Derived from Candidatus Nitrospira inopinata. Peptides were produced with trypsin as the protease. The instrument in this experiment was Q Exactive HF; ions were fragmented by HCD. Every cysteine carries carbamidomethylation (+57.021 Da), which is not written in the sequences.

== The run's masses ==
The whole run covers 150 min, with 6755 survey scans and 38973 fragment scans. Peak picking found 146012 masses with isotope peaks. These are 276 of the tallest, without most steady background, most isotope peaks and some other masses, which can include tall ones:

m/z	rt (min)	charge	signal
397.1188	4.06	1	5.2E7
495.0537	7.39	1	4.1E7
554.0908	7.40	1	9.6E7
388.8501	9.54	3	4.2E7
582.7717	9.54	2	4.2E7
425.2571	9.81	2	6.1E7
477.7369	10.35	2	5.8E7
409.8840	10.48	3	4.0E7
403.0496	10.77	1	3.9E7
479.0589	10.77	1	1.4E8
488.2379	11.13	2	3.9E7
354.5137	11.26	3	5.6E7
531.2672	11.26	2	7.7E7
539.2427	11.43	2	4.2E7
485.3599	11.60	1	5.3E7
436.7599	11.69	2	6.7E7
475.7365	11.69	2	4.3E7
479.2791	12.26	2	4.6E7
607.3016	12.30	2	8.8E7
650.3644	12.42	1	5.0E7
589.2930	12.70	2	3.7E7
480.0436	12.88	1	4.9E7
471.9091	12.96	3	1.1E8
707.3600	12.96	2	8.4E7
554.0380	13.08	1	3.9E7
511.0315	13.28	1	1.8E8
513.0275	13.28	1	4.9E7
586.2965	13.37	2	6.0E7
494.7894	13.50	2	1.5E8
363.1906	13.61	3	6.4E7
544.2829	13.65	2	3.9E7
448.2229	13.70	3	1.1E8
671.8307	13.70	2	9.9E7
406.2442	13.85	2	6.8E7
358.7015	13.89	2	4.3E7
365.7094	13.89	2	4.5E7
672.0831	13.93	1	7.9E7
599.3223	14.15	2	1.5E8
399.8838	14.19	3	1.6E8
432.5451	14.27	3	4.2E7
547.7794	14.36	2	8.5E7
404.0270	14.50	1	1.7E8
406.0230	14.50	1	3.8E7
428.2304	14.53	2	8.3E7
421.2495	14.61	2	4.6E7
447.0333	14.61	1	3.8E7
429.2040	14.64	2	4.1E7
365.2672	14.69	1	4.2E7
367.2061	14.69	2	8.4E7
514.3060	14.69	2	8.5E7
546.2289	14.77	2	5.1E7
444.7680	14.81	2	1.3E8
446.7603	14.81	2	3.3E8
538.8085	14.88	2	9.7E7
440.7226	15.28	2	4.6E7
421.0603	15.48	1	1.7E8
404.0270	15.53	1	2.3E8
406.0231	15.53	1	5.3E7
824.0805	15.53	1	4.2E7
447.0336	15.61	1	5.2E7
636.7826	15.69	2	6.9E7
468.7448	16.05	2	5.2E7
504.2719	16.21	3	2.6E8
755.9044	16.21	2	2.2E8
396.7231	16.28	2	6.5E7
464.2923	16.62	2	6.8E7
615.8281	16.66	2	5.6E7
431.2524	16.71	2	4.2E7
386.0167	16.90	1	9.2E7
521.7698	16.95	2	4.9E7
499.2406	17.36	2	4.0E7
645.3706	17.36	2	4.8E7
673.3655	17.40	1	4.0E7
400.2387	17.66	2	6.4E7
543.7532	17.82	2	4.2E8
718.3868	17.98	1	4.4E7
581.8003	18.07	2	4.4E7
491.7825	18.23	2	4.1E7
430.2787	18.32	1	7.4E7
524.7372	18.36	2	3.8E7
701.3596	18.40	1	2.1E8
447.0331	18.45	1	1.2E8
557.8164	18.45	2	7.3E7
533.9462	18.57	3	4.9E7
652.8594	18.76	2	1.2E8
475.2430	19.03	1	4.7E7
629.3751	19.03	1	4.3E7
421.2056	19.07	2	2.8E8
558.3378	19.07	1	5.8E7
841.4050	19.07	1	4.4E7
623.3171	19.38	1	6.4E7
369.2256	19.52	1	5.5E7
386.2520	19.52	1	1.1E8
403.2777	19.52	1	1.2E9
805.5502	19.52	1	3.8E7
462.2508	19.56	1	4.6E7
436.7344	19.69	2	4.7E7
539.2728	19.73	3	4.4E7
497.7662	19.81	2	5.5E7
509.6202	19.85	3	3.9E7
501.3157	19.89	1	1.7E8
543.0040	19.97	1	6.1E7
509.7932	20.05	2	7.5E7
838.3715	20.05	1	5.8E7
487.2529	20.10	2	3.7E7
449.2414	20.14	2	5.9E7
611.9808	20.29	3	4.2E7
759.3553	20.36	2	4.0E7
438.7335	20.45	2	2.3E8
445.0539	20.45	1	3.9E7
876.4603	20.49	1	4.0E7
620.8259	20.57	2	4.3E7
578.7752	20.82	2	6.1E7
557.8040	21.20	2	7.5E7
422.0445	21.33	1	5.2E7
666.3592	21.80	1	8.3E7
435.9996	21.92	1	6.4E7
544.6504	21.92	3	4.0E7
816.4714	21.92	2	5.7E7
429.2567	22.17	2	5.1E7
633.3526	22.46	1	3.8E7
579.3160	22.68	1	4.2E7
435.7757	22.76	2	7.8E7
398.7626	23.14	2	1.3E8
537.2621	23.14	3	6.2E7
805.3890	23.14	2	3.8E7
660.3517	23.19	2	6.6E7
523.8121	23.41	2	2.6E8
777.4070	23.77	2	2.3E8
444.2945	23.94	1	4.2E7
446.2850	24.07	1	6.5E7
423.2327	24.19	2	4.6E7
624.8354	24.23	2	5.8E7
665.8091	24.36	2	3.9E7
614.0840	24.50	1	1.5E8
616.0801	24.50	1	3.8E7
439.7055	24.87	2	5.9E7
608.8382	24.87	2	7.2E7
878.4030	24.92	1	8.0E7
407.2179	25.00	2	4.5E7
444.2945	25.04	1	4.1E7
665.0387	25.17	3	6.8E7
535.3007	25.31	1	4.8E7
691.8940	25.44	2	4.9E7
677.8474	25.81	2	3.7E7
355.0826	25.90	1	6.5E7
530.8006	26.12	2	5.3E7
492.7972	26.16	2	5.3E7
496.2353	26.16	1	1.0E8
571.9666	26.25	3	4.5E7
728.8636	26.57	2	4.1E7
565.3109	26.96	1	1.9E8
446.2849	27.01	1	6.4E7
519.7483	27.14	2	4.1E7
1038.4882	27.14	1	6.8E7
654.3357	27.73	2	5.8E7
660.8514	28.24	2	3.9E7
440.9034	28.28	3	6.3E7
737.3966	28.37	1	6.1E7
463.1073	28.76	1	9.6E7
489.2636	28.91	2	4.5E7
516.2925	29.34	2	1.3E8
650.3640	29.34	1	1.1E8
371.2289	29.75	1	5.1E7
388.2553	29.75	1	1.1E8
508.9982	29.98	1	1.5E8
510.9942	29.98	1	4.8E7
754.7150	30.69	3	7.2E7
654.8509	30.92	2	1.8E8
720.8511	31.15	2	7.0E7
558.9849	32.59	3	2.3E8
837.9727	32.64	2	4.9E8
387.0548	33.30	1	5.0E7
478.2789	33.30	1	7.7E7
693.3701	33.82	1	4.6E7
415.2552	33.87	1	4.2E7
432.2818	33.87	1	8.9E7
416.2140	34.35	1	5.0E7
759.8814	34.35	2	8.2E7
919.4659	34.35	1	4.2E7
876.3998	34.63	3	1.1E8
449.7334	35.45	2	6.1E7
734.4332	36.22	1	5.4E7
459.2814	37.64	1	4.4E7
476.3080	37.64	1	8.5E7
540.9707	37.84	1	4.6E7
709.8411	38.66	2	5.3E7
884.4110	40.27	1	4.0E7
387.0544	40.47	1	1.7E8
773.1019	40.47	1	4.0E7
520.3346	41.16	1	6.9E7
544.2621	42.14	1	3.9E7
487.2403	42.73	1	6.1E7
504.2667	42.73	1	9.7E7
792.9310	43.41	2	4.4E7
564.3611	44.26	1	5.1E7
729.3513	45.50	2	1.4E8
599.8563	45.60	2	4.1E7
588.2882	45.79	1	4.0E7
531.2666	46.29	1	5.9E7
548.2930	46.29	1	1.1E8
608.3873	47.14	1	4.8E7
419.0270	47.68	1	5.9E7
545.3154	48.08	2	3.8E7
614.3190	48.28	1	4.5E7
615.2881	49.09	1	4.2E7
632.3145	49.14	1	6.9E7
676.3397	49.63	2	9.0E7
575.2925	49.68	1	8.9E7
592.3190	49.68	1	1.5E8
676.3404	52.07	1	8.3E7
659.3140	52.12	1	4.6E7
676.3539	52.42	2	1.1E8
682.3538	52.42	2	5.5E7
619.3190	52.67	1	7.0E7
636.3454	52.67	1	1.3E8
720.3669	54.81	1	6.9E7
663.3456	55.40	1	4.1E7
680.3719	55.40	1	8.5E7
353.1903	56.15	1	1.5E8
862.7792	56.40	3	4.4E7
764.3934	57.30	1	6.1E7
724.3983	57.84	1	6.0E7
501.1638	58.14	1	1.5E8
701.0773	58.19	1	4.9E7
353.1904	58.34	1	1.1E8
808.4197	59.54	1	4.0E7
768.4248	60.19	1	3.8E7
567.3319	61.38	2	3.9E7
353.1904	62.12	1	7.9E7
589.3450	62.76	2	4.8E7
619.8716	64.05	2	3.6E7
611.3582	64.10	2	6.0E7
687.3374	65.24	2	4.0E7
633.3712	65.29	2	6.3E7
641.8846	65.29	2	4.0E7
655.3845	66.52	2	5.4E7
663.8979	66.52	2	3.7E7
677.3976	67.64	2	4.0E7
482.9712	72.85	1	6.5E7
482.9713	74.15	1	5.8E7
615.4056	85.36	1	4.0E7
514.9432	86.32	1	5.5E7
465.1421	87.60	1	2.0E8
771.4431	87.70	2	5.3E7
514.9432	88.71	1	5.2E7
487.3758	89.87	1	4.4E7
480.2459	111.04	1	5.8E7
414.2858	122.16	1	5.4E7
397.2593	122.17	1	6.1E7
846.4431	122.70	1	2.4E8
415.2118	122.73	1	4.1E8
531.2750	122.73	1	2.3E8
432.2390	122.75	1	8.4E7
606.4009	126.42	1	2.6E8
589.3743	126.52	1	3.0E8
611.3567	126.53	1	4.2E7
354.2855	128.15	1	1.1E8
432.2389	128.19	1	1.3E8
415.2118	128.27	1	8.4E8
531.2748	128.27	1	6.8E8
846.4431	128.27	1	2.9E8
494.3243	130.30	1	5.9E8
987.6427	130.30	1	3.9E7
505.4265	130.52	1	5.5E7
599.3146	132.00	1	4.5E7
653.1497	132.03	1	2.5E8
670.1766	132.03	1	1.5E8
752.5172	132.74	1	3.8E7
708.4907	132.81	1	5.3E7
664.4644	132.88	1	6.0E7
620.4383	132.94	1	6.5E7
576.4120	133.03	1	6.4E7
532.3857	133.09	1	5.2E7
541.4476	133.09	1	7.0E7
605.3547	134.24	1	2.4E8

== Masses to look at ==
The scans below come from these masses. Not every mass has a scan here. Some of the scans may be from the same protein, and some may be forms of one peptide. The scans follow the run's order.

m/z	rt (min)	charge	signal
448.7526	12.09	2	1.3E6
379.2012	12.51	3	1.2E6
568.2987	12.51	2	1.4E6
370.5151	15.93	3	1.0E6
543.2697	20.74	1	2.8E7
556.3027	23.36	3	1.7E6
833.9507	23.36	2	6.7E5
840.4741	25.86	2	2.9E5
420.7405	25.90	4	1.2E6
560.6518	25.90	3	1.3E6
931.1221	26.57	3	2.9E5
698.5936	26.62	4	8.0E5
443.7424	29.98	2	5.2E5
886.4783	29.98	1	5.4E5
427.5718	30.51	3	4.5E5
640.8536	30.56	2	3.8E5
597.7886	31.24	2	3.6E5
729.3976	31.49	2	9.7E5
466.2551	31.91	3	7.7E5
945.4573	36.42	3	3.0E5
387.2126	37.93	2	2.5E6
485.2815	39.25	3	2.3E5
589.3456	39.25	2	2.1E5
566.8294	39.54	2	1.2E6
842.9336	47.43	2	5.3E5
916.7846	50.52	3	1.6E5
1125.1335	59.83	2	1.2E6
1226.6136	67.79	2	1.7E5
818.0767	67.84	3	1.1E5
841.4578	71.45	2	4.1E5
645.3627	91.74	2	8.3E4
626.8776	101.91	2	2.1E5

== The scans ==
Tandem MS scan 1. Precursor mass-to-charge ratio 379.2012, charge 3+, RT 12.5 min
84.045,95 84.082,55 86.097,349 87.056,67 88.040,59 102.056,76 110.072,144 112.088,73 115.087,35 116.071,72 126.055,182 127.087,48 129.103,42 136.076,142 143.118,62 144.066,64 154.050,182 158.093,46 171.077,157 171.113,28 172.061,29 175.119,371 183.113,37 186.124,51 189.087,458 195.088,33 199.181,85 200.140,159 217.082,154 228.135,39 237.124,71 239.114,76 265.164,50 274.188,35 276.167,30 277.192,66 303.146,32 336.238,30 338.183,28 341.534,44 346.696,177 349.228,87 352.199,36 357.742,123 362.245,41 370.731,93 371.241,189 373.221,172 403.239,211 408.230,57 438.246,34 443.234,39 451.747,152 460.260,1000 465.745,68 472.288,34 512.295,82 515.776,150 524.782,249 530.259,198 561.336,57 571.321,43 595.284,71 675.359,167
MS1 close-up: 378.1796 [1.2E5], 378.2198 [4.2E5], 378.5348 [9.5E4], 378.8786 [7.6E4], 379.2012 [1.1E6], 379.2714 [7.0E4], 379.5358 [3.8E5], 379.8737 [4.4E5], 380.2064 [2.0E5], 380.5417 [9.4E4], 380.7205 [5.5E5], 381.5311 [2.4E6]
Best hit: SENLYRPTR, 99%
From: Virulence plasmid A protein (NITINOP_2119, A0A0S4KRL0, Candidatus Nitrospira)
Interpreted peaks: immonium E-H2O = 84.045, immonium L/I = 86.097, immonium N = 87.056, immonium E = 102.056, immonium R-NH3 = 112.088, immonium Y = 136.076, y1-NH3 = 158.093, y1 = 175.119, a2 = 189.087, internal NL-CO = 200.140, b2 = 217.082, internal NL = 228.135, y4²⁺ = 265.164, y2 = 276.167, y5-NH3²⁺ = 338.183, y5²⁺ = 346.696, y3 = 373.221, y6²⁺ = 403.239, y7-NH3²⁺ = 451.747, y7²⁺ = 460.260, y4-NH3 = 512.295, y8-H2O²⁺ = 515.776, y8²⁺ = 524.782, y5-NH3 = 675.359

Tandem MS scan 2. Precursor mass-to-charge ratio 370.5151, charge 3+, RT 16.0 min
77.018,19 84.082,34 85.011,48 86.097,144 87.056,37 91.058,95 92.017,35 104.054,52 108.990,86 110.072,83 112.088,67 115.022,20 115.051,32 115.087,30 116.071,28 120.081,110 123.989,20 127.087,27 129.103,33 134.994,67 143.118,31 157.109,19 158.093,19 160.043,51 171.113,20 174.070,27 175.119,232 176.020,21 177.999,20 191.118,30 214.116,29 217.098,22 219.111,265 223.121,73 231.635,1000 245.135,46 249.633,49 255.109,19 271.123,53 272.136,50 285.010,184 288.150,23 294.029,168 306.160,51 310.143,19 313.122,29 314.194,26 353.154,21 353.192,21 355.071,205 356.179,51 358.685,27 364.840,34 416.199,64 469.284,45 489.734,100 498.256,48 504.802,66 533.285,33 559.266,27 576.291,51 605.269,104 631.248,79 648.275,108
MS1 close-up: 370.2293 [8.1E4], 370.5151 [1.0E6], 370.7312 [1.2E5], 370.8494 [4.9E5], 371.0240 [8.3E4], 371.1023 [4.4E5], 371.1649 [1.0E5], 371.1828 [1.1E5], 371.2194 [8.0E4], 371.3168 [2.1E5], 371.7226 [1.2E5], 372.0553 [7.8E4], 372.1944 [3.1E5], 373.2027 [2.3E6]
Best hit: no peptide assigned

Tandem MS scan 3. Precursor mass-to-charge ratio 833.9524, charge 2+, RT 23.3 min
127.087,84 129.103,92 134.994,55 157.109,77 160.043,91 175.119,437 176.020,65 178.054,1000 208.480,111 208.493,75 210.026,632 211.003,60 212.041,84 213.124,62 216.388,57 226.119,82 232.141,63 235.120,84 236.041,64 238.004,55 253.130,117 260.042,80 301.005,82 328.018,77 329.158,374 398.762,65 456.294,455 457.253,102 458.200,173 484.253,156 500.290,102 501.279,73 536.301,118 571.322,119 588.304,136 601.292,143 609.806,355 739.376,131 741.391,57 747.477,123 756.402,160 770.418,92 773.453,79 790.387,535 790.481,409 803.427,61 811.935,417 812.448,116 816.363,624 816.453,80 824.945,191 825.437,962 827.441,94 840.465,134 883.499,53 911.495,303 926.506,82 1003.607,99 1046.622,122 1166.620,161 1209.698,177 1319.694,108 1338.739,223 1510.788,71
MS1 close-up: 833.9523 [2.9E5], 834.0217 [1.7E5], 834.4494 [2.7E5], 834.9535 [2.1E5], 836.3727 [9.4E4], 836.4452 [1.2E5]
Best hit: RGDEGLIVAPGTPQTR, 99%
From: Virulence plasmid A protein (NITINOP_2119, A0A0S4KRL0, Candidatus Nitrospira)
Interpreted peaks: y1-H2O = 157.109, y1 = 175.119, internal APG = 226.119, b3 = 329.158, b4 = 458.200, y4-NH3 = 484.253, y4 = 501.279, y7-NH3 = 739.376, b7 = 741.391, y7 = 756.402, parent-H2O²⁺ = 824.945, parent-NH3²⁺ = 825.437, y8 = 827.441, b8 = 840.465, a9 = 883.499, b9 = 911.495, y9 = 926.506, b12 = 1166.620, y12 = 1209.698, y13 = 1338.739, y15 = 1510.788

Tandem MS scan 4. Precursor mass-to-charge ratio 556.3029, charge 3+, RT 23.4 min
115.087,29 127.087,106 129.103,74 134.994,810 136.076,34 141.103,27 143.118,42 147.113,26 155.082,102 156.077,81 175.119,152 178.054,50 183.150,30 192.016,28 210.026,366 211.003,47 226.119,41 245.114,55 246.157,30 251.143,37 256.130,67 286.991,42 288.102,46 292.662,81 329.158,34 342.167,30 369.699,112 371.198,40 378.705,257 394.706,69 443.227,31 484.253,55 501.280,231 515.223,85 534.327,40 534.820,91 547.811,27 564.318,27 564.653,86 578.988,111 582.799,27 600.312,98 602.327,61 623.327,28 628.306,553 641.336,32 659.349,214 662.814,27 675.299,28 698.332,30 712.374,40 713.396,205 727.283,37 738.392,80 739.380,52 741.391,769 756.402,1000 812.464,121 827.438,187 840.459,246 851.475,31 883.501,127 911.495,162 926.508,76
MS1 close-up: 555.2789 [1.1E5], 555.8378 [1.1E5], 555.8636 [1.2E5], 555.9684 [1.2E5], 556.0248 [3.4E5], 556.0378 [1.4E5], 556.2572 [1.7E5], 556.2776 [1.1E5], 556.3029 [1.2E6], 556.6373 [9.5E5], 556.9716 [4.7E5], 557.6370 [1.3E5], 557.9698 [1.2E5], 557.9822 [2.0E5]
The same neutral mass as scan 3, in a different charge state and at about the same time. Recurring here: scan 3's b7, b8, b9, y1, y4, y7, y8 and y9.
Best hit: RGDEGLIVAPGTPQTR, 99%
From: Virulence plasmid A protein (NITINOP_2119, A0A0S4KRL0, Candidatus Nitrospira)
Interpreted peaks: internal PG-CO = 127.087, internal PG = 155.082, b3-H2O²⁺ = 156.077, y1 = 175.119, internal PQ = 226.119, y4²⁺ = 251.143, internal PGT = 256.130, y5-H2O²⁺ = 292.662, b3 = 329.158, y7-H2O²⁺ = 369.699, b7²⁺ = 371.198, y7²⁺ = 378.705, y4-NH3 = 484.253, y4 = 501.280, b5 = 515.223, a6 = 600.312, y5 = 602.327, b6 = 628.306, y6-H2O = 641.336, y6 = 659.349, a7 = 713.396, y7-H2O = 738.392, y7-NH3 = 739.380, b7 = 741.391, y7 = 756.402, a8 = 812.464, y8 = 827.438, b8 = 840.459, a9 = 883.501, b9 = 911.495, y9 = 926.508

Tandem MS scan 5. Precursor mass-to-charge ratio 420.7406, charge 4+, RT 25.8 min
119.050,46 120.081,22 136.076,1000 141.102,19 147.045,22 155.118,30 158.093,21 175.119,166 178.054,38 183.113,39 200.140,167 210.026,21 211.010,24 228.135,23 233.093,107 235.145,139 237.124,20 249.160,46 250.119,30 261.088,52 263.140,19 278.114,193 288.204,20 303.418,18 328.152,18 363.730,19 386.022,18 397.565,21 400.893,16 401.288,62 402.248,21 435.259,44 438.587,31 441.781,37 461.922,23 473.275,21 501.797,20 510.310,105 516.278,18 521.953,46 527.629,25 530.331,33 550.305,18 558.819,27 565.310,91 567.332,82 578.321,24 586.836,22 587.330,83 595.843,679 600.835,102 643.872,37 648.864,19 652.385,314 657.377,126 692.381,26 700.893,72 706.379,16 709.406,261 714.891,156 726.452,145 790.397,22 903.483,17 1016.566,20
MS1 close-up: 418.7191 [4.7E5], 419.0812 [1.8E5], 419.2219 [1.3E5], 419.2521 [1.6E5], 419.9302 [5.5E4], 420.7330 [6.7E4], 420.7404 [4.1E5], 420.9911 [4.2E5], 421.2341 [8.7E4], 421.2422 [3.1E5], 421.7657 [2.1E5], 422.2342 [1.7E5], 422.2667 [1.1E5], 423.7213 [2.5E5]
Best hit: VYNIGNHRPVELLR, 99%
From: Uncharacterized 37.6 kDa protein in cld 5'region (NITINOP_1650, A0A0S4KQA8, Candidatus Nitrospira)
Interpreted peaks: immonium Y = 136.076, y1-NH3 = 158.093, y1 = 175.119, internal NI-CO = 200.140, internal NI = 228.135, a2 = 235.145, internal YN-CO = 250.119, b2 = 263.140, internal YN = 278.114, y2 = 288.204, y6²⁺ = 363.730, y10³⁺ = 397.565, y3 = 401.288, y11³⁺ = 435.259, y7²⁺ = 441.781, y12³⁺ = 473.275, y8-NH3²⁺ = 501.797, y8²⁺ = 510.310, y13³⁺ = 527.629, y4 = 530.331, y9-NH3²⁺ = 558.819, y9²⁺ = 567.332, y10-H2O²⁺ = 586.836, y10-NH3²⁺ = 587.330, y10²⁺ = 595.843, y11-NH3²⁺ = 643.872, y11²⁺ = 652.385, y12-NH3²⁺ = 700.893, y12²⁺ = 709.406, y6 = 726.452

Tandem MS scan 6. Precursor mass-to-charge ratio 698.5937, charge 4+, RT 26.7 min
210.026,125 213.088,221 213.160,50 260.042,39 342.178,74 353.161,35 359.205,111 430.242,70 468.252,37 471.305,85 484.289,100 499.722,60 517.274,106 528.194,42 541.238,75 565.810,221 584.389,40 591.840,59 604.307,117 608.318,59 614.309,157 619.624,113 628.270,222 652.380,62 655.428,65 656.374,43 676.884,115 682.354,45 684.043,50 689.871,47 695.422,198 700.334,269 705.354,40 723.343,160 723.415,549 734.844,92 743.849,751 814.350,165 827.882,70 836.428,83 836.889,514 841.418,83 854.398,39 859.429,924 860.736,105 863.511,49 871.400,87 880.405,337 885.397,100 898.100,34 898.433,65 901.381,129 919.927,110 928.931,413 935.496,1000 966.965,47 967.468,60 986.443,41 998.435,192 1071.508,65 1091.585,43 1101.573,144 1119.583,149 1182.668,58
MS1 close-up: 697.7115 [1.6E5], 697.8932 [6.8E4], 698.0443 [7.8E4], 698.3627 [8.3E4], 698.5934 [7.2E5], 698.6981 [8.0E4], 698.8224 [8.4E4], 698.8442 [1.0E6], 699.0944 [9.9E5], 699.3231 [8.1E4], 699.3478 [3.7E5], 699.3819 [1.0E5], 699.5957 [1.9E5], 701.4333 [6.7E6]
Best hit: VLDRPAAPDPSWSGDRPDPGTSSAPSR, 99%
From: Uncharacterized 37.6 kDa protein in cld 5'region (NITINOP_1650, A0A0S4KQA8, Candidatus Nitrospira)
Interpreted peaks: internal PD = 213.088, b2 = 213.160, y3-NH3 = 342.178, y3 = 359.205, y4 = 430.242, b9²⁺ = 468.252, b4 = 484.289, y5 = 517.274, y6 = 604.307, y12²⁺ = 614.309, y18³⁺ = 619.624, b6 = 652.380, a7 = 695.422, y14²⁺ = 700.334, y7 = 705.354, b7 = 723.415, y15-H2O²⁺ = 734.844, y15²⁺ = 743.849, y16-H2O²⁺ = 827.882, y16²⁺ = 836.889, y9-H2O = 841.418, y9 = 859.429, y17-H2O²⁺ = 871.400, y17²⁺ = 880.405, y26³⁺ = 898.100, y26³⁺+i = 898.433, y18-H2O²⁺ = 919.927, y18²⁺ = 928.931, b9 = 935.496, b18²⁺ = 966.965, b18²⁺+i = 967.468, y19²⁺ = 986.443, y11 = 1071.508, a11 = 1091.585, b11-H2O = 1101.573, b11 = 1119.583

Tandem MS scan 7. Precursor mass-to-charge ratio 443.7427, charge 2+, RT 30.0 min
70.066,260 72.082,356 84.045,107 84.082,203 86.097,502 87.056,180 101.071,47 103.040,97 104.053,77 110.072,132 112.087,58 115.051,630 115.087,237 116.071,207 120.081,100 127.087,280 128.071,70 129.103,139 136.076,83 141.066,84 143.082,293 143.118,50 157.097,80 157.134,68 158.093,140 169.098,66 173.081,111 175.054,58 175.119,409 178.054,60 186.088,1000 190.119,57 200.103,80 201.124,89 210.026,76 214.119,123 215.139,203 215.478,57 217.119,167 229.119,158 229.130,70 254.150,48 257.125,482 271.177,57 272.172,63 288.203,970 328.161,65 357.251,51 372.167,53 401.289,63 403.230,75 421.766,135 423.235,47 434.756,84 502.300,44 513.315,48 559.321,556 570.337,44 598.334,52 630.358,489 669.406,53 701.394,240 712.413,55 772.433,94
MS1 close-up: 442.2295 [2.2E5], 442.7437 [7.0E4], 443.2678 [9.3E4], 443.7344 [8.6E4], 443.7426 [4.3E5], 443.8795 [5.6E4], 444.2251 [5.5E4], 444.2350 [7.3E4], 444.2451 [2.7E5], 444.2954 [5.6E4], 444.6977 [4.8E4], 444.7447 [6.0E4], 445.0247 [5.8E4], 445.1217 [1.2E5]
Best hit: [Carbamyl]-AAAAGVDLR, 90%
From: Virulence plasmid A protein (NITINOP_2119, A0A0S4KRL0, Candidatus Nitrospira)
Interpreted peaks: immonium V = 72.082, immonium L/I = 86.097, a1 = 87.056, immonium R-NH3 = 112.087, b1 = 115.051, internal AA-CO = 115.087, internal GV-CO = 129.103, internal AA = 143.082, internal GV = 157.097, a2 = 158.093, y1 = 175.119, b2 = 186.088, internal AAG = 200.103, internal DL-CO = 201.124, internal AAA = 214.119, internal DL = 229.119, a3 = 229.130, b3 = 257.125, y2-NH3 = 271.177, y2 = 288.203, b4 = 328.161, y3 = 403.230, y4 = 502.300, y5 = 559.321, y6 = 630.358, y7 = 701.394, y8 = 772.433

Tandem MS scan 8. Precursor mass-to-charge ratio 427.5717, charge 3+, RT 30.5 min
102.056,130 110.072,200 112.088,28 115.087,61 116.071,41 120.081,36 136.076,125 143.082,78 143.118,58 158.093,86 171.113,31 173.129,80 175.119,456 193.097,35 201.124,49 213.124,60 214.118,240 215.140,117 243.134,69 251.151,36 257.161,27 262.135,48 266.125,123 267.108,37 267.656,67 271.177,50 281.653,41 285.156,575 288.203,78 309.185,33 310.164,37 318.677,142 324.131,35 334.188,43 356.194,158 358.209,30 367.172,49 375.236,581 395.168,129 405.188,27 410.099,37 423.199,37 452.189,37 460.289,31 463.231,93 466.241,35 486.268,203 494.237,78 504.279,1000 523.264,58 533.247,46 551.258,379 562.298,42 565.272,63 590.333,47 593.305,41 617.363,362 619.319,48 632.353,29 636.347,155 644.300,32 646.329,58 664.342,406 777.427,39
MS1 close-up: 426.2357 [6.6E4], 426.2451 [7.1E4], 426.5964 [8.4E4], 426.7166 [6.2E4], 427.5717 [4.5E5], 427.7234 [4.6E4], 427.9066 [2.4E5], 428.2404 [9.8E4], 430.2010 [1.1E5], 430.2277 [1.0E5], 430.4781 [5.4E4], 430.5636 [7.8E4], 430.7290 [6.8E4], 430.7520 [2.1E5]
Best hit: AGHEVGLLESLR, 99%
From: Virulence plasmid A protein (NITINOP_2119, A0A0S4KRL0, Candidatus Nitrospira)
Interpreted peaks: immonium E = 102.056, immonium H = 110.072, immonium R-NH3 = 112.088, internal GL-CO = 143.118, y1-NH3 = 158.093, internal GL = 171.113, internal SL-CO = 173.129, y1 = 175.119, internal SL = 201.124, internal LE-CO = 215.140, internal LE = 243.134, b3 = 266.125, internal HE = 267.108, y2-NH3 = 271.177, y2 = 288.203, y5²⁺ = 309.185, internal GHE = 324.131, y3-NH3 = 358.209, a4 = 367.172, y3 = 375.236, b4 = 395.168, internal GHEV = 423.199, a5 = 466.241, y4-H2O = 486.268, b5 = 494.237, y4 = 504.279, a6 = 523.264, b6-H2O = 533.247, b6 = 551.258, y5 = 617.363, a7 = 636.347, b7-H2O = 646.329, b7 = 664.342, b8 = 777.427

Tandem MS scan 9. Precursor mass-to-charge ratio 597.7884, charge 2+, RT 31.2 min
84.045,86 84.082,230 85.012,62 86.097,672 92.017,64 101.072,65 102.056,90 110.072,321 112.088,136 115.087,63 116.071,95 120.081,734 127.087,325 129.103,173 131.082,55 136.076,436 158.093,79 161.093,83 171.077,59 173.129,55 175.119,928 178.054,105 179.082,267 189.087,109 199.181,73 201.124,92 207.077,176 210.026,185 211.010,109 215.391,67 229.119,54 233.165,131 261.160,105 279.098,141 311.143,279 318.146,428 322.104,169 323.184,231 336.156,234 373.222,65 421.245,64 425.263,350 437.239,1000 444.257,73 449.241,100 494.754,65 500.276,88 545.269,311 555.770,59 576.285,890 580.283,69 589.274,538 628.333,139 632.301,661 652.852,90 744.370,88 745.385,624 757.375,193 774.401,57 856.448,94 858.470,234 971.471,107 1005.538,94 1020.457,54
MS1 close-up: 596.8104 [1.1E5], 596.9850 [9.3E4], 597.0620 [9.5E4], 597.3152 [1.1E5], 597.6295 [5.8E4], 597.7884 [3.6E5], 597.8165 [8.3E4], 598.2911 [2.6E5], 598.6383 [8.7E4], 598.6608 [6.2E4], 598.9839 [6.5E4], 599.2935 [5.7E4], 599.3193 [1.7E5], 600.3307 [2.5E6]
Best hit: [Carbamyl]-YDVEQWRR, 85%
From: Virulence plasmid A protein (NITINOP_2119, A0A0S4KRL0, Candidatus Nitrospira)
Interpreted peaks: immonium E-H2O = 84.045, immonium Q = 101.072, immonium E = 102.056, immonium R-NH3 = 112.088, immonium Y = 136.076, y1-NH3 = 158.093, y1 = 175.119, a1 = 179.082, b1 = 207.077, b2 = 322.104, y4²⁺ = 323.184, y6²⁺ = 437.239, y7²⁺ = 494.754, y3-NH3 = 500.276, parent-NH3²⁺ = 589.274, y4-NH3 = 628.333, y5-NH3 = 757.375, y5 = 774.401, y6-NH3 = 856.448, y7-NH3 = 971.471, b7 = 1020.457

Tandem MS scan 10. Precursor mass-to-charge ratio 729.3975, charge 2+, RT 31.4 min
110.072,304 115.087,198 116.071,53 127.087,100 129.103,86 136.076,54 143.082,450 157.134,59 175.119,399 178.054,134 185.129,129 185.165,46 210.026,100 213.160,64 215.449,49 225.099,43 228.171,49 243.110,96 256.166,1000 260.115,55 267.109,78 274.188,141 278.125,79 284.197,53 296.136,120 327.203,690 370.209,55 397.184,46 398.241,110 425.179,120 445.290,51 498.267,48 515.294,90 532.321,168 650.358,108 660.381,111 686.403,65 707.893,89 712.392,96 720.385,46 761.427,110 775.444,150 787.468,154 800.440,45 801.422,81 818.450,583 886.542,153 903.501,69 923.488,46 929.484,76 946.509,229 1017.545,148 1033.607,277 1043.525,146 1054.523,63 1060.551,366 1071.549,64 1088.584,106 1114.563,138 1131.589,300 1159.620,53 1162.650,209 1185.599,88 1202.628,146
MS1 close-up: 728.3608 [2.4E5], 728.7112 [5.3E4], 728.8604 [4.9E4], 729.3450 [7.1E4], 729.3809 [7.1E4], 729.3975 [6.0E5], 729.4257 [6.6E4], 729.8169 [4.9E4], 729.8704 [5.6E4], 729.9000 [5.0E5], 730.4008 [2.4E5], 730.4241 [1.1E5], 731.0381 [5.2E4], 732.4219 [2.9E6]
Best hit: ASHEFVETVALVR, 90%
From: Virulence plasmid A protein (NITINOP_2119, A0A0S4KRL0, Candidatus Nitrospira)
Interpreted peaks: immonium H = 110.072, y1 = 175.119, y2 = 274.188, b3-H2O = 278.125, internal VAL = 284.197, b3 = 296.136, a4 = 397.184, b4 = 425.179, y11²⁺ = 650.358, parent-H2O²⁺ = 720.385, y7 = 787.468, y8 = 886.542, y9 = 1033.607, y10 = 1162.650

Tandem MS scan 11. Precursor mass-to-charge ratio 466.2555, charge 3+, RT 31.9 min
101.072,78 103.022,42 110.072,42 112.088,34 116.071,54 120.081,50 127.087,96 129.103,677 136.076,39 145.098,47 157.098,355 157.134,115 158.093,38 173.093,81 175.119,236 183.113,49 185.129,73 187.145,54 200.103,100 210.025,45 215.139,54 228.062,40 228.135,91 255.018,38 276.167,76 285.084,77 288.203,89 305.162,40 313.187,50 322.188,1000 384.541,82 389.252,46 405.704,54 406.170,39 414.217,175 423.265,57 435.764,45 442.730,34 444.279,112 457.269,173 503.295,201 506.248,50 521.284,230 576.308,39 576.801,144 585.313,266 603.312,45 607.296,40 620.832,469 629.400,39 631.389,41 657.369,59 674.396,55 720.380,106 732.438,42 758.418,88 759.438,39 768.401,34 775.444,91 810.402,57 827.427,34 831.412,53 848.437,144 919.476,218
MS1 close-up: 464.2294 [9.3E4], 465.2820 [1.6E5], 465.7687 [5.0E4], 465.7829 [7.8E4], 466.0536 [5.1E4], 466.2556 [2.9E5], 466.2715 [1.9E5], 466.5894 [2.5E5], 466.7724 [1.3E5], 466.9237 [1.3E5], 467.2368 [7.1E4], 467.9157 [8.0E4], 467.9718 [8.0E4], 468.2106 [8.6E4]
Best hit: [Carbamyl]-LAQLTPHRDFR, 85%
From: Uncharacterized 37.6 kDa protein in cld 5'region (NITINOP_1650, A0A0S4KQA8, Candidatus Nitrospira)
Interpreted peaks: immonium Q = 101.072, immonium H = 110.072, immonium R-NH3 = 112.088, immonium F = 120.081, a1 = 129.103, b1 = 157.098, y1-NH3 = 158.093, y1 = 175.119, internal LT-CO = 187.145, internal AQ = 200.103, internal LT = 215.139, b2 = 228.135, y2-NH3 = 305.162, internal AQL = 313.187, y2 = 322.188, y6-NH3²⁺ = 405.704, y6²⁺ = 414.217, internal PHRD = 506.248, y8²⁺ = 521.284, y9-H2O²⁺ = 576.308, y9-NH3²⁺ = 576.801, y9²⁺ = 585.313, b10-NH3²⁺ = 603.312, y10²⁺ = 620.832, y6-NH3 = 810.402, y6 = 827.427

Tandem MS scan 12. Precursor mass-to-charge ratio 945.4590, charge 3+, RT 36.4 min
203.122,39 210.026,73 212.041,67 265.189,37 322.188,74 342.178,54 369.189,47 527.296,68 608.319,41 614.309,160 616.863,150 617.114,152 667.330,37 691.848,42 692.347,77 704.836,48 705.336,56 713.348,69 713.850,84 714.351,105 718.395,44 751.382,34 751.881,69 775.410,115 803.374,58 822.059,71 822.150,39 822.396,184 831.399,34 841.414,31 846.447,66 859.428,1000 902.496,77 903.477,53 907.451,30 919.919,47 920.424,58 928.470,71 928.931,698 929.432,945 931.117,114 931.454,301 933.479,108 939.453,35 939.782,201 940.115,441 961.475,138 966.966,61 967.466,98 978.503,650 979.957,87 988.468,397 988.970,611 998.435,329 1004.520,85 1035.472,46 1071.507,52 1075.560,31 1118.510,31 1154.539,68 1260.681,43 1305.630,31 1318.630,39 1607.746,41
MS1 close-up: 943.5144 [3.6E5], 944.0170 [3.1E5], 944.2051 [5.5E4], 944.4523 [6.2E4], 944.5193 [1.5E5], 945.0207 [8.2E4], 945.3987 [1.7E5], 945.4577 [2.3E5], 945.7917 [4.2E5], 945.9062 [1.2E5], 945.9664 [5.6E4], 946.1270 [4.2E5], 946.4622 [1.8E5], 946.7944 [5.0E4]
Best hit: [Carbamyl]-VLDRPAAPDPSWSGDRPDPGTSSAPSR, 35%
From: Uncharacterized 37.6 kDa protein in cld 5'region (NITINOP_1650, A0A0S4KQA8, Candidatus Nitrospira), if the peptide is right
Interpreted peaks: y3-NH3 = 342.178, internal DRP = 369.189, b4 = 527.296, y12²⁺ = 614.309, y24³⁺ = 822.059, y24³⁺+i = 822.396, y9-H2O = 841.414, b8-NH3 = 846.447, y9 = 859.428, y18-H2O²⁺ = 919.919, y18-NH3²⁺ = 920.424, y18²⁺ = 928.931, y18²⁺+i = 929.432, parent-H2O³⁺ = 939.453, parent-NH3³⁺ = 939.782, parent-NH3³⁺+i = 940.115, b9-NH3 = 961.475, b9 = 978.503, b18-NH3²⁺ = 979.957, b18²⁺ = 988.468, b18²⁺+i = 988.970, y11 = 1071.507, b10 = 1075.560, y23²⁺ = 1154.539, b15 = 1607.746

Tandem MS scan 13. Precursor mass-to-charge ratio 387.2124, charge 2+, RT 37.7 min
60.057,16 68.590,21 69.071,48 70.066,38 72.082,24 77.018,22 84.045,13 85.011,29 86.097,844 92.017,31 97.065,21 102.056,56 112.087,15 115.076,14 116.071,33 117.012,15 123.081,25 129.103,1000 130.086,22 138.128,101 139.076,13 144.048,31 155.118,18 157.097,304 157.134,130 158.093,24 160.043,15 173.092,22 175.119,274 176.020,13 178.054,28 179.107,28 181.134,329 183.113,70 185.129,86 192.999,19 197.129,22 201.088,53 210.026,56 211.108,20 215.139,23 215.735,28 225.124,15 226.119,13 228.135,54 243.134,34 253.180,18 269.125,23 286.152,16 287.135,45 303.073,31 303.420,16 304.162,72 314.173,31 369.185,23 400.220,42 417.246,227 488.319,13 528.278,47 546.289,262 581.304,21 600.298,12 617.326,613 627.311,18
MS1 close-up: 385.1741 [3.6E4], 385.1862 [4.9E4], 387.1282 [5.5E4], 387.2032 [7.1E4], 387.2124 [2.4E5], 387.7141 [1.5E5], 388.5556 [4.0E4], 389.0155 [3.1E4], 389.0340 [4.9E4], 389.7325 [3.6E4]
Best hit: GVAEELR, 50%; else GVAELER, 35%
The peaks leave doubt about the order of one residue pair.
From: Virulence plasmid A protein (NITINOP_2119, A0A0S4KRL0, Candidatus Nitrospira), if the peptide is right
Interpreted peaks, taking the likeliest candidate: immonium V = 72.082, immonium E-H2O = 84.045, immonium L/I = 86.097, immonium E = 102.056, immonium R-NH3 = 112.087, a2 = 129.103, b2 = 157.097, y1-NH3 = 158.093, internal AE-CO = 173.092, y1 = 175.119, internal AE = 201.088, internal EL-CO = 215.139, internal EL-H2O = 225.124, b3 = 228.135, internal EL = 243.134, y3-NH3 = 400.220, y3 = 417.246, y4-H2O = 528.278, y4 = 546.289, y5-NH3 = 600.298, y5 = 617.326

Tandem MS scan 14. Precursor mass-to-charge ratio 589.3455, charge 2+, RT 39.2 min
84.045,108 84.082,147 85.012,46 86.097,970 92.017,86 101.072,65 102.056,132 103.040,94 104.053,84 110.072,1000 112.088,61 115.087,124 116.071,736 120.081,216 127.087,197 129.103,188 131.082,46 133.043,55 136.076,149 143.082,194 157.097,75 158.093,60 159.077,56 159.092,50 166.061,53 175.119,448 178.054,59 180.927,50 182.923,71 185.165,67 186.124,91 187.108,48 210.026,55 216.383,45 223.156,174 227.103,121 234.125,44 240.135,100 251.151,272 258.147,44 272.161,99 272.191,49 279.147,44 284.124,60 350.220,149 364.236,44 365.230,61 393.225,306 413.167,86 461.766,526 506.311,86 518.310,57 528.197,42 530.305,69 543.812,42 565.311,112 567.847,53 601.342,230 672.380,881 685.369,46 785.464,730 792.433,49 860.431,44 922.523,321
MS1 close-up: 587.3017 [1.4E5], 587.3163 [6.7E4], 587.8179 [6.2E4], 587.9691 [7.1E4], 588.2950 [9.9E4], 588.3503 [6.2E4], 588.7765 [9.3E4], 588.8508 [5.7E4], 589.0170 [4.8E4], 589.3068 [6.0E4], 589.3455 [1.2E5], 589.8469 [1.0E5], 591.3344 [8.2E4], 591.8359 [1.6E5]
Best hit: [Carbamyl]-VIHLAAQAGVR, 90%
From: Uncharacterized 37.6 kDa protein in cld 5'region (NITINOP_1650, A0A0S4KQA8, Candidatus Nitrospira)
Interpreted peaks: immonium Q-NH3 = 84.045, immonium L/I = 86.097, immonium Q = 101.072, immonium H = 110.072, immonium R-NH3 = 112.088, a1 = 115.087, internal GV-CO = 129.103, b1 = 143.082, internal GV = 157.097, y1-NH3 = 158.093, y1 = 175.119, internal IH-CO = 223.156, internal IH = 251.151, internal IHL = 364.236, a3 = 365.230, b3 = 393.225, y9²⁺ = 461.766, b4 = 506.311, y10²⁺ = 518.310, y5 = 530.305, y6 = 601.342, y7 = 672.380, y8 = 785.464, y9 = 922.523

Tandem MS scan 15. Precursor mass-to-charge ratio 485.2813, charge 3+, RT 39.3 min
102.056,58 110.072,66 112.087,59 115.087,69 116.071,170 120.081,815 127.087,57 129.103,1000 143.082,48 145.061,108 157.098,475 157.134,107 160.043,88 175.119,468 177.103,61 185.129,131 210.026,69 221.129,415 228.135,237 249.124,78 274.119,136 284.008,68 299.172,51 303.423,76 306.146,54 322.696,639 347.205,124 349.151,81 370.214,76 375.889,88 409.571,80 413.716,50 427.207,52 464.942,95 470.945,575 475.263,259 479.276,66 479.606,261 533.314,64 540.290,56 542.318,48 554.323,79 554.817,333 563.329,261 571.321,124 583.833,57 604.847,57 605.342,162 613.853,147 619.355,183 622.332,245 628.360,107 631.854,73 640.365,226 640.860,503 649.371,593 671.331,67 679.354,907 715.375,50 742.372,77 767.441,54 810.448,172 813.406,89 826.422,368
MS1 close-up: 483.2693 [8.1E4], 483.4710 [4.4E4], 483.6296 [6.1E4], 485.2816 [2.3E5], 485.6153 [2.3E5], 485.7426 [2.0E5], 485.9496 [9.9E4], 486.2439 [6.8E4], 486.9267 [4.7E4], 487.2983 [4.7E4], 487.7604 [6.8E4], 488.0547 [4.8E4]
Best hit: [Carbamyl]-IATPLRDALRER, 35%
From: Virulence plasmid A protein (NITINOP_2119, A0A0S4KRL0, Candidatus Nitrospira), if the peptide is right
Interpreted peaks: immonium E = 102.056, immonium R-NH3 = 112.087, a1 = 129.103, b1 = 157.098, internal AL-CO = 157.134, y1 = 175.119, internal AL = 185.129, b2 = 228.135, y5²⁺ = 322.696, y9³⁺ = 375.889, y10³⁺ = 409.571, parent-H2O³⁺ = 479.276, parent-NH3³⁺ = 479.606, y9-H2O²⁺ = 554.323, y9-NH3²⁺ = 554.817, y9²⁺ = 563.329, y10-H2O²⁺ = 604.847, y10-NH3²⁺ = 605.342, y10²⁺ = 613.853, b11-NH3²⁺ = 631.854, b11²⁺ = 640.365, y11-NH3²⁺ = 640.860, y11²⁺ = 649.371, b7 = 810.448

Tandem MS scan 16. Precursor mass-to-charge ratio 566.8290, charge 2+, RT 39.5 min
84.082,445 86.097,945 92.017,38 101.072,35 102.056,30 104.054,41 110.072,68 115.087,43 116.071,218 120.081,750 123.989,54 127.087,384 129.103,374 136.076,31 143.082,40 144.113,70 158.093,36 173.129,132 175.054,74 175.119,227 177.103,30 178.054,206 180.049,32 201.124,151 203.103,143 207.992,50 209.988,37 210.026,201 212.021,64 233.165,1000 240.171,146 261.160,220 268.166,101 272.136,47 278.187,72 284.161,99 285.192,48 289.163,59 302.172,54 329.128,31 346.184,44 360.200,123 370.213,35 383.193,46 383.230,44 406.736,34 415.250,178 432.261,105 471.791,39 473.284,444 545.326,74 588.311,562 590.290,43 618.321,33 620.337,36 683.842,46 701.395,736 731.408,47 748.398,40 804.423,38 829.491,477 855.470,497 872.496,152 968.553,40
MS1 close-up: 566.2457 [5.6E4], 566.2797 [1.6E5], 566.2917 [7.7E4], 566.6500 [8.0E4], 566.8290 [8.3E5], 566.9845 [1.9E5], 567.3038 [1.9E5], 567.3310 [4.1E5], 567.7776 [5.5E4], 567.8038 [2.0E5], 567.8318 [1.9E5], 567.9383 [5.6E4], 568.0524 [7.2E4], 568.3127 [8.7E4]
Best hit: FIK[Carbamyl]LDLANR, 85%
From: Uncharacterized 37.6 kDa protein in cld 5'region (NITINOP_1650, A0A0S4KQA8, Candidatus Nitrospira)
Interpreted peaks: immonium L/I = 86.097, immonium F = 120.081, y1-NH3 = 158.093, y1 = 175.119, a2 = 233.165, b2 = 261.160, y2-NH3 = 272.136, internal IK[Carbamyl] = 285.192, y2 = 289.163, y3 = 360.200, b3 = 432.261, y4 = 473.284, y5 = 588.311, y6 = 701.395, y7-NH3 = 855.470, y7 = 872.496, y8-NH3 = 968.553

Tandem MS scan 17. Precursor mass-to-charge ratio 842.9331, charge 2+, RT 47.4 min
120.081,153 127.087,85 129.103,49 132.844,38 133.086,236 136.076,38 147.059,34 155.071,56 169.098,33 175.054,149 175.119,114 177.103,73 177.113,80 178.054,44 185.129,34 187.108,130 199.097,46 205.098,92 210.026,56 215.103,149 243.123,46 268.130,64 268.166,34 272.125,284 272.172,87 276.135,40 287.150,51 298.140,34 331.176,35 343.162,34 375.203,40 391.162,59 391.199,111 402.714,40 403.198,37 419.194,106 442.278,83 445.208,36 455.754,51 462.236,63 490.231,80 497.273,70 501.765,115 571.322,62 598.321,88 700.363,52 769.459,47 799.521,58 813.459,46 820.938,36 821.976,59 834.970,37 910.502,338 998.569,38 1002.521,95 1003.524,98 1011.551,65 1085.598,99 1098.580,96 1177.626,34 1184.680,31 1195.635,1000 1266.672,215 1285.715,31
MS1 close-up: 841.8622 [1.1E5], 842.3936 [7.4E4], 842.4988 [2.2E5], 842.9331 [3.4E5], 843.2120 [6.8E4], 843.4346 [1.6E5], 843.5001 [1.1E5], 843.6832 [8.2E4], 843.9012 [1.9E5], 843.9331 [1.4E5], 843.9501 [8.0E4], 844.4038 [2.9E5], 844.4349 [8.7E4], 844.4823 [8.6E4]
Best hit: DVGFAPSTPIEEGIPR, 99%
From: Uncharacterized 37.6 kDa protein in cld 5'region (NITINOP_1650, A0A0S4KQA8, Candidatus Nitrospira)
Interpreted peaks: immonium F = 120.081, internal AP = 169.098, y1 = 175.119, internal GF-CO = 177.103, a2 = 187.108, internal GF = 205.098, b2 = 215.103, internal GIP = 268.166, b3 = 272.125, y2 = 272.172, internal GFA = 276.135, internal VGFA = 375.203, a4 = 391.199, internal FAPS = 403.198, b4 = 419.194, y4 = 442.278, y8²⁺ = 455.754, a5 = 462.236, b5 = 490.231, y9-H2O²⁺ = 497.273, y5 = 571.322, y11²⁺ = 598.321, y6 = 700.363, y8 = 910.502, y9 = 1011.551, y10 = 1098.580, y11-H2O = 1177.626, y11 = 1195.635, y12 = 1266.672

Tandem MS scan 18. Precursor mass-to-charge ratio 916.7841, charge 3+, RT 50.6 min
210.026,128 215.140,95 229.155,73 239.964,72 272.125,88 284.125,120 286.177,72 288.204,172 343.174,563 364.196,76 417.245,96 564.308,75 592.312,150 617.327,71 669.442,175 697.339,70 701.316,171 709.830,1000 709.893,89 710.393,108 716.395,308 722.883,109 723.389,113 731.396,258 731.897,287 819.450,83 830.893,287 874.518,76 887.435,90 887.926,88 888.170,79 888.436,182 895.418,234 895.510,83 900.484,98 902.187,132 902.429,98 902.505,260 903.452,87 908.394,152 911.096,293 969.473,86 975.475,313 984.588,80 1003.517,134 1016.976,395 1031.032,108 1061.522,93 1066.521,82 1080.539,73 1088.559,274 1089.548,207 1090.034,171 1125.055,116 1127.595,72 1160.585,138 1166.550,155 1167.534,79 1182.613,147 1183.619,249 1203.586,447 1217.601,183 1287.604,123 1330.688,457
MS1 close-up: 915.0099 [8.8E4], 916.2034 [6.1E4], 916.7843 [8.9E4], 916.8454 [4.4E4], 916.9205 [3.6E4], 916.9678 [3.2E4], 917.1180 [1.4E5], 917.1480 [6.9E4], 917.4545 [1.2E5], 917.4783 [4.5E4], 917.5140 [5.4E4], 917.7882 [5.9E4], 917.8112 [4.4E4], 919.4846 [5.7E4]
Best hit: RADVRETTGWMDLELSGDVAEIER, 90%
From: NIL domain-containing protein (NITINOP_3045, A0A0S4KU97, Candidatus Nitrospira)
Interpreted peaks: internal GDV = 272.125, b3 = 343.174, b6²⁺ = 364.196, y3 = 417.245, y5 = 617.327, b12-NH3²⁺ = 701.316, b12²⁺ = 709.830, y6 = 716.395, b14²⁺ = 830.893, b15²⁺ = 887.435, y8 = 888.436, b9-NH3 = 969.473, y9 = 975.475, b18²⁺ = 1016.976, y10 = 1088.559, b21²⁺ = 1166.550, y21²⁺ = 1203.586, y11 = 1217.601, b23²⁺ = 1287.604, y12 = 1330.688

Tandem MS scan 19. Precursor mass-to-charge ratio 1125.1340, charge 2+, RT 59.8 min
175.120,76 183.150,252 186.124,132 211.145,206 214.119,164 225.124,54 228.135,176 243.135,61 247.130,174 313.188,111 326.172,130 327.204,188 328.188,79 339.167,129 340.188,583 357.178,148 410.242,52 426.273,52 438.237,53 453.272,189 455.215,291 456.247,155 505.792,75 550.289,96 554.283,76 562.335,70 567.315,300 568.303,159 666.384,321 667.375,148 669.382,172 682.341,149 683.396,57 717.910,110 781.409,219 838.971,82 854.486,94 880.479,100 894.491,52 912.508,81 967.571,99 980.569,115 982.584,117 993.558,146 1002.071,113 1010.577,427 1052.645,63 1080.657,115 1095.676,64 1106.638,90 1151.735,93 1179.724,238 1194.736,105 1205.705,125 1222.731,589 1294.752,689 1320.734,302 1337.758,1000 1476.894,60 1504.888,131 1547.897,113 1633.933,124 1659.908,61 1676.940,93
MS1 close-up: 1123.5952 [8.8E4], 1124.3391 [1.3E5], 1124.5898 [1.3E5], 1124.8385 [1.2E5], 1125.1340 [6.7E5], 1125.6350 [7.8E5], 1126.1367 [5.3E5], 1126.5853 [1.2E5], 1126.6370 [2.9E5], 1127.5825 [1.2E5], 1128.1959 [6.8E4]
Best hit: [Carbamyl]-AVAGLRDKGVIVDPIELNVVE, 60%; else AVAGLRDK[Carbamyl]GVIVDPIELNVVE, 20%
The doubt is over which residue is modified.
From: NIL domain-containing protein (NITINOP_3045, A0A0S4KU97, Candidatus Nitrospira), if the peptide is right
Interpreted peaks, taking the likeliest candidate: a2 = 186.124, b2 = 214.119, internal VAG = 228.135, y2 = 247.130, internal NVV = 313.188, internal DPI = 326.172, internal LNV = 327.204, y3-H2O = 328.188, internal ELN-H2O = 339.167, internal PIE = 340.188, internal ELN = 357.178, internal LNVV = 426.273, internal PIEL = 453.272, internal DPIE = 455.215, internal ELNV = 456.247, b10²⁺ = 505.792, b11²⁺ = 562.335, internal PIELN = 567.315, internal PIELNV = 666.384, b13²⁺ = 669.382, b14²⁺ = 717.910, b16²⁺ = 838.971, b8 = 854.486, y8 = 912.508, a10 = 982.584, b10-NH3 = 993.558, b19²⁺ = 1002.071, b10 = 1010.577, b11-NH3 = 1106.638, a12 = 1194.736, b12-NH3 = 1205.705, b12 = 1222.731, b13-NH3 = 1320.734, b13 = 1337.758, b15 = 1547.897, b16-NH3 = 1659.908, b16 = 1676.940

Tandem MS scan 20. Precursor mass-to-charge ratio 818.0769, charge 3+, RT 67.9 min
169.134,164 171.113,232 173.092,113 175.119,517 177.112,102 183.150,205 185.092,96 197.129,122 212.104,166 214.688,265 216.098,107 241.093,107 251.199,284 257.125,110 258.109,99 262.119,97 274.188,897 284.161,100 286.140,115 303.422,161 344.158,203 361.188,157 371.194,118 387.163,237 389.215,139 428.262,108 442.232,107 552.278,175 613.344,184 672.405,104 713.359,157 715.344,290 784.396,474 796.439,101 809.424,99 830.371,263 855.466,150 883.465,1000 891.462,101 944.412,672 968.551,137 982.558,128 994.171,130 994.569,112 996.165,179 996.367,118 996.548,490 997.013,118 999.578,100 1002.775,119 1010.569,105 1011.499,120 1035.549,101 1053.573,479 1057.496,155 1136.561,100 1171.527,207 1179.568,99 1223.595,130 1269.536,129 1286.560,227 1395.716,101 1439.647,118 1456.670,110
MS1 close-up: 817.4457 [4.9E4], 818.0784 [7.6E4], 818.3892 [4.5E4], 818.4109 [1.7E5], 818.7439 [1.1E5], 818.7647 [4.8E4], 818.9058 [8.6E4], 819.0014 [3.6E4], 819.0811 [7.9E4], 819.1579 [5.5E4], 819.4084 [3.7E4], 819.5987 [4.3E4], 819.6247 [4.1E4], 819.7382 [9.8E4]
Best hit: [Carbamyl]-LLDRGDAVIGLDNLNDYYDVR, 85%
From: Uncharacterized 37.6 kDa protein in cld 5'region (NITINOP_1650, A0A0S4KQA8, Candidatus Nitrospira)
Interpreted peaks: internal AV = 171.113, y1 = 175.119, y2 = 274.188, internal DAV = 286.140, y3 = 389.215, b8²⁺ = 442.232, y4 = 552.278, b6 = 713.359, y5 = 715.344, b7 = 784.396, y6 = 830.371, a8 = 855.466, b8 = 883.465, y7 = 944.412, a9 = 968.551, b9 = 996.548, b10-H2O = 1035.549, b10 = 1053.573, y8 = 1057.496, y9 = 1171.527, y10-NH3 = 1269.536, y10 = 1286.560, b13 = 1395.716, y12-NH3 = 1439.647, y12 = 1456.670

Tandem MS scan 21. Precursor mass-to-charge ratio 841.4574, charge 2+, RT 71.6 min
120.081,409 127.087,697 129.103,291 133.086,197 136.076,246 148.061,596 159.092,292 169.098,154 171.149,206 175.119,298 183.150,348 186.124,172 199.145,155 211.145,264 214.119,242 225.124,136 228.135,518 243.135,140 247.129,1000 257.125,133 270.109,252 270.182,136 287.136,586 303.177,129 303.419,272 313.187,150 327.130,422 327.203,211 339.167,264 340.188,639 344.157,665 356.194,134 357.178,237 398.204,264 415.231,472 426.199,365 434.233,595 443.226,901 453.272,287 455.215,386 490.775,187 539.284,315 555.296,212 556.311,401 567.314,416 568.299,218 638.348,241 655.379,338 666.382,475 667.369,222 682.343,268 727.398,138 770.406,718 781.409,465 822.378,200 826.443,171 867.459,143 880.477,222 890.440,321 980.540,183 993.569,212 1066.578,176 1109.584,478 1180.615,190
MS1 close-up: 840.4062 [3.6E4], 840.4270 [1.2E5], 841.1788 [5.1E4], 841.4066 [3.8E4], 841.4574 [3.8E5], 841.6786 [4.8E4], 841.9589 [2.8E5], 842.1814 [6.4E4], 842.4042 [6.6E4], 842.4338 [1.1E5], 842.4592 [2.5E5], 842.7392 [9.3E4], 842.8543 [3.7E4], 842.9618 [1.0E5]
Best hit: [Carbamyl]-DKGVIVDPIELNVVE, 80%; else DK[Carbamyl]GVIVDPIELNVVE, 5%
The doubt is over which residue is modified.
From: NIL domain-containing protein (NITINOP_3045, A0A0S4KU97, Candidatus Nitrospira)
Interpreted peaks, taking the likeliest candidate: y1 = 148.061, internal VV-CO = 171.149, internal PI-CO = 183.150, internal KG = 186.124, internal VV = 199.145, internal PI = 211.145, internal NV = 214.119, internal IE-H2O = 225.124, internal LN = 228.135, internal IE = 243.135, y2 = 247.129, b2-NH3 = 270.109, internal GVI = 270.182, b2 = 287.136, internal NVV = 313.187, b3-NH3 = 327.130, internal LNV = 327.203, internal ELN-H2O = 339.167, internal PIE = 340.188, b3 = 344.157, internal ELN = 357.178, a4 = 415.231, b4-NH3 = 426.199, b8²⁺ = 434.233, b4 = 443.226, internal PIEL = 453.272, internal DPIE = 455.215, b9²⁺ = 490.775, b5-NH3 = 539.284, b10²⁺ = 555.296, b5 = 556.311, internal PIELN = 567.314, b6-NH3 = 638.348, b6 = 655.379, internal PIELNV = 666.382, b7 = 770.406, b8 = 867.459, b9 = 980.540, b10 = 1109.584

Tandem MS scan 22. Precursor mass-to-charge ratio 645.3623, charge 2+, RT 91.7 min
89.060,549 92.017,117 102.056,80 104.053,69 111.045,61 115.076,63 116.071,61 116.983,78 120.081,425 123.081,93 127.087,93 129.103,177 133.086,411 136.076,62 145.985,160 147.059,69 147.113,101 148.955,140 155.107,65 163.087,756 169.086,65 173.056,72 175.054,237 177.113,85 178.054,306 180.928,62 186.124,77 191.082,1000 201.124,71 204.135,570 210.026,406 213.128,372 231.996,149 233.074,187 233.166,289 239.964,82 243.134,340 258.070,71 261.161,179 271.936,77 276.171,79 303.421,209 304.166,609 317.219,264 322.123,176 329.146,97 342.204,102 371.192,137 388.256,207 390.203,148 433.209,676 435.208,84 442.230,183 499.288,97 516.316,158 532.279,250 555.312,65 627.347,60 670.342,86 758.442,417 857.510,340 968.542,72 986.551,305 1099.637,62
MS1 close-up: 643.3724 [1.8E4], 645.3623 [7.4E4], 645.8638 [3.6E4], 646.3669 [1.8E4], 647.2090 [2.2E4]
Best hit: [Carbamyl]-FIEVLEQAIGK, 90%
From: Uncharacterized 37.6 kDa protein in cld 5'region (NITINOP_1650, A0A0S4KQA8, Candidatus Nitrospira)
Interpreted peaks: immonium E = 102.056, immonium F = 120.081, y1-H2O = 129.103, y1 = 147.113, a1 = 163.087, y2-H2O = 186.124, b1 = 191.082, y2 = 204.135, internal IE = 243.134, a2 = 276.171, b2 = 304.166, y3 = 317.219, internal EQA = 329.146, internal IEV = 342.204, internal LEQ = 371.192, y4 = 388.256, b3 = 433.209, internal LEQA = 442.230, y5-NH3 = 499.288, y5 = 516.316, b4 = 532.279, b5-H2O = 627.347, y7 = 758.442, y8 = 857.510, y9-H2O = 968.542, y9 = 986.551, y10 = 1099.637

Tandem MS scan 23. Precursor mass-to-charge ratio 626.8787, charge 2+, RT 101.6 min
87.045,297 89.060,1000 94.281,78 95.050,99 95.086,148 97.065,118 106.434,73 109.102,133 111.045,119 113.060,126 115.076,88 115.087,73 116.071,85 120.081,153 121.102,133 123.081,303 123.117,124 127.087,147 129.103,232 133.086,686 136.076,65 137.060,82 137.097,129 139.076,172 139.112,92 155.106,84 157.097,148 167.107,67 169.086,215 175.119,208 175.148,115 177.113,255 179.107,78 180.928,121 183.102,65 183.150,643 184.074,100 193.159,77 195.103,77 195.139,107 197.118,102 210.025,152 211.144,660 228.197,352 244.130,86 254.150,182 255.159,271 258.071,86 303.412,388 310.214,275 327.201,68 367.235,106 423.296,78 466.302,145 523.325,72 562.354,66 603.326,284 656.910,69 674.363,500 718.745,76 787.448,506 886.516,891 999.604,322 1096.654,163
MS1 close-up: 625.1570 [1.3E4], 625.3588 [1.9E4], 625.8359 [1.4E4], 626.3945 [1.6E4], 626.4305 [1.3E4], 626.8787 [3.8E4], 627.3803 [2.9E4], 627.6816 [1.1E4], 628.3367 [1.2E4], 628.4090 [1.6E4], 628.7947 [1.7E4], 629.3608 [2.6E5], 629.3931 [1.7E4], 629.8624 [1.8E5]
Best hit: [Carbamyl]-LPIVLAWLER, 90%
From: Exodeoxyribonuclease III (xthA, A0A0S4KVE3, Candidatus Nitrospira)
Interpreted peaks: a1 = 129.103, b1 = 157.097, y1 = 175.119, b2 = 254.150, internal PIV = 310.214, b3 = 367.235, internal PIVL = 423.296, b4 = 466.302, y4 = 603.326, y5 = 674.363, y6 = 787.448, y7 = 886.516, y8 = 999.604, y9 = 1096.654

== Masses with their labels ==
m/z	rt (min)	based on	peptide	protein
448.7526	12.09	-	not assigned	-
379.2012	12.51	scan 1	SENLYRPTR	Virulence plasmid A protein (A0A0S4KRL0)
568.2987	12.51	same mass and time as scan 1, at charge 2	SENLYRPTR	Virulence plasmid A protein (A0A0S4KRL0)
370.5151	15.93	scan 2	not assigned	-
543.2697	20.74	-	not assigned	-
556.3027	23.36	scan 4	RGDEGLIVAPGTPQTR	Virulence plasmid A protein (A0A0S4KRL0)
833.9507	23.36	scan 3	RGDEGLIVAPGTPQTR	Virulence plasmid A protein (A0A0S4KRL0)
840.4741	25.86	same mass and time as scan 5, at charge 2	VYNIGNHRPVELLR	Uncharacterized 37.6 kDa protein in cld 5'region (A0A0S4KQA8)
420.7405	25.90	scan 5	VYNIGNHRPVELLR	Uncharacterized 37.6 kDa protein in cld 5'region (A0A0S4KQA8)
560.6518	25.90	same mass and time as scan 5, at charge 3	VYNIGNHRPVELLR	Uncharacterized 37.6 kDa protein in cld 5'region (A0A0S4KQA8)
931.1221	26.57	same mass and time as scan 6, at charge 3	VLDRPAAPDPSWSGDRPDPGTSSAPSR	Uncharacterized 37.6 kDa protein in cld 5'region (A0A0S4KQA8)
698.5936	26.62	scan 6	VLDRPAAPDPSWSGDRPDPGTSSAPSR	Uncharacterized 37.6 kDa protein in cld 5'region (A0A0S4KQA8)
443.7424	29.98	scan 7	[Carbamyl]-AAAAGVDLR	Virulence plasmid A protein (A0A0S4KRL0)
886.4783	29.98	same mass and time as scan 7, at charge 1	[Carbamyl]-AAAAGVDLR	Virulence plasmid A protein (A0A0S4KRL0)
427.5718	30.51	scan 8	AGHEVGLLESLR	Virulence plasmid A protein (A0A0S4KRL0)
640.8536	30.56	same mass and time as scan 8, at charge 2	AGHEVGLLESLR	Virulence plasmid A protein (A0A0S4KRL0)
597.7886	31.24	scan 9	[Carbamyl]-YDVEQWRR	Virulence plasmid A protein (A0A0S4KRL0)
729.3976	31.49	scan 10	ASHEFVETVALVR	Virulence plasmid A protein (A0A0S4KRL0)
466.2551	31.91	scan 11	[Carbamyl]-LAQLTPHRDFR	Uncharacterized 37.6 kDa protein in cld 5'region (A0A0S4KQA8)
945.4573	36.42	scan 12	[Carbamyl]-VLDRPAAPDPSWSGDRPDPGTSSAPSR (only a guess)	Uncharacterized 37.6 kDa protein in cld 5'region (A0A0S4KQA8), if the peptide is right
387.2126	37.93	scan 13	GVAEELR (uncertain)	Virulence plasmid A protein (A0A0S4KRL0), if the peptide is right
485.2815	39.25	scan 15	[Carbamyl]-IATPLRDALRER (only a guess)	Virulence plasmid A protein (A0A0S4KRL0), if the peptide is right
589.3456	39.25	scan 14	[Carbamyl]-VIHLAAQAGVR	Uncharacterized 37.6 kDa protein in cld 5'region (A0A0S4KQA8)
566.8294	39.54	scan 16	FIK[Carbamyl]LDLANR	Uncharacterized 37.6 kDa protein in cld 5'region (A0A0S4KQA8)
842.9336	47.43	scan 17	DVGFAPSTPIEEGIPR	Uncharacterized 37.6 kDa protein in cld 5'region (A0A0S4KQA8)
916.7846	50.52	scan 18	RADVRETTGWMDLELSGDVAEIER	NIL domain-containing protein (A0A0S4KU97)
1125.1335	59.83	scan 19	[Carbamyl]-AVAGLRDKGVIVDPIELNVVE (uncertain)	NIL domain-containing protein (A0A0S4KU97), if the peptide is right
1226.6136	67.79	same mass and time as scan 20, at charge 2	[Carbamyl]-LLDRGDAVIGLDNLNDYYDVR	Uncharacterized 37.6 kDa protein in cld 5'region (A0A0S4KQA8)
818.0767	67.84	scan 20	[Carbamyl]-LLDRGDAVIGLDNLNDYYDVR	Uncharacterized 37.6 kDa protein in cld 5'region (A0A0S4KQA8)
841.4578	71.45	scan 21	[Carbamyl]-DKGVIVDPIELNVVE (site uncertain)	NIL domain-containing protein (A0A0S4KU97)
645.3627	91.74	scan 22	[Carbamyl]-FIEVLEQAIGK	Uncharacterized 37.6 kDa protein in cld 5'region (A0A0S4KQA8)
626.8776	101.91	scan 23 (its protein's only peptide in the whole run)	[Carbamyl]-LPIVLAWLER	xthA (rests on one peptide)

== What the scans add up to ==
- Scans 1, 3, 4, 7, 8, 9 and 10: 6 peptides of Virulence plasmid A protein (NITINOP_2119, A0A0S4KRL0, Candidatus Nitrospira). These scans cover residues 791-806, 1181-1193, 1597-1604, 2110-2118, 2415-2423 and 2476-2487 of its 3074 residues. Scans 13 and 15 may belong here too.
- Scans 5, 6, 11, 14, 16, 17, 20 and 22: 8 peptides of Uncharacterized 37.6 kDa protein in cld 5'region (NITINOP_1650, A0A0S4KQA8, Candidatus Nitrospira). These scans cover residues 25-45, 51-70, 85-95, 236-287 and 314-329 of its 340 residues. Scan 12 may belong here too.
- Scans 18 and 21: 2 peptides of NIL domain-containing protein (NITINOP_3045, A0A0S4KU97, Candidatus Nitrospira). These scans cover residues 35-58 and 65-79 of its 79 residues. Scan 19 may belong here too.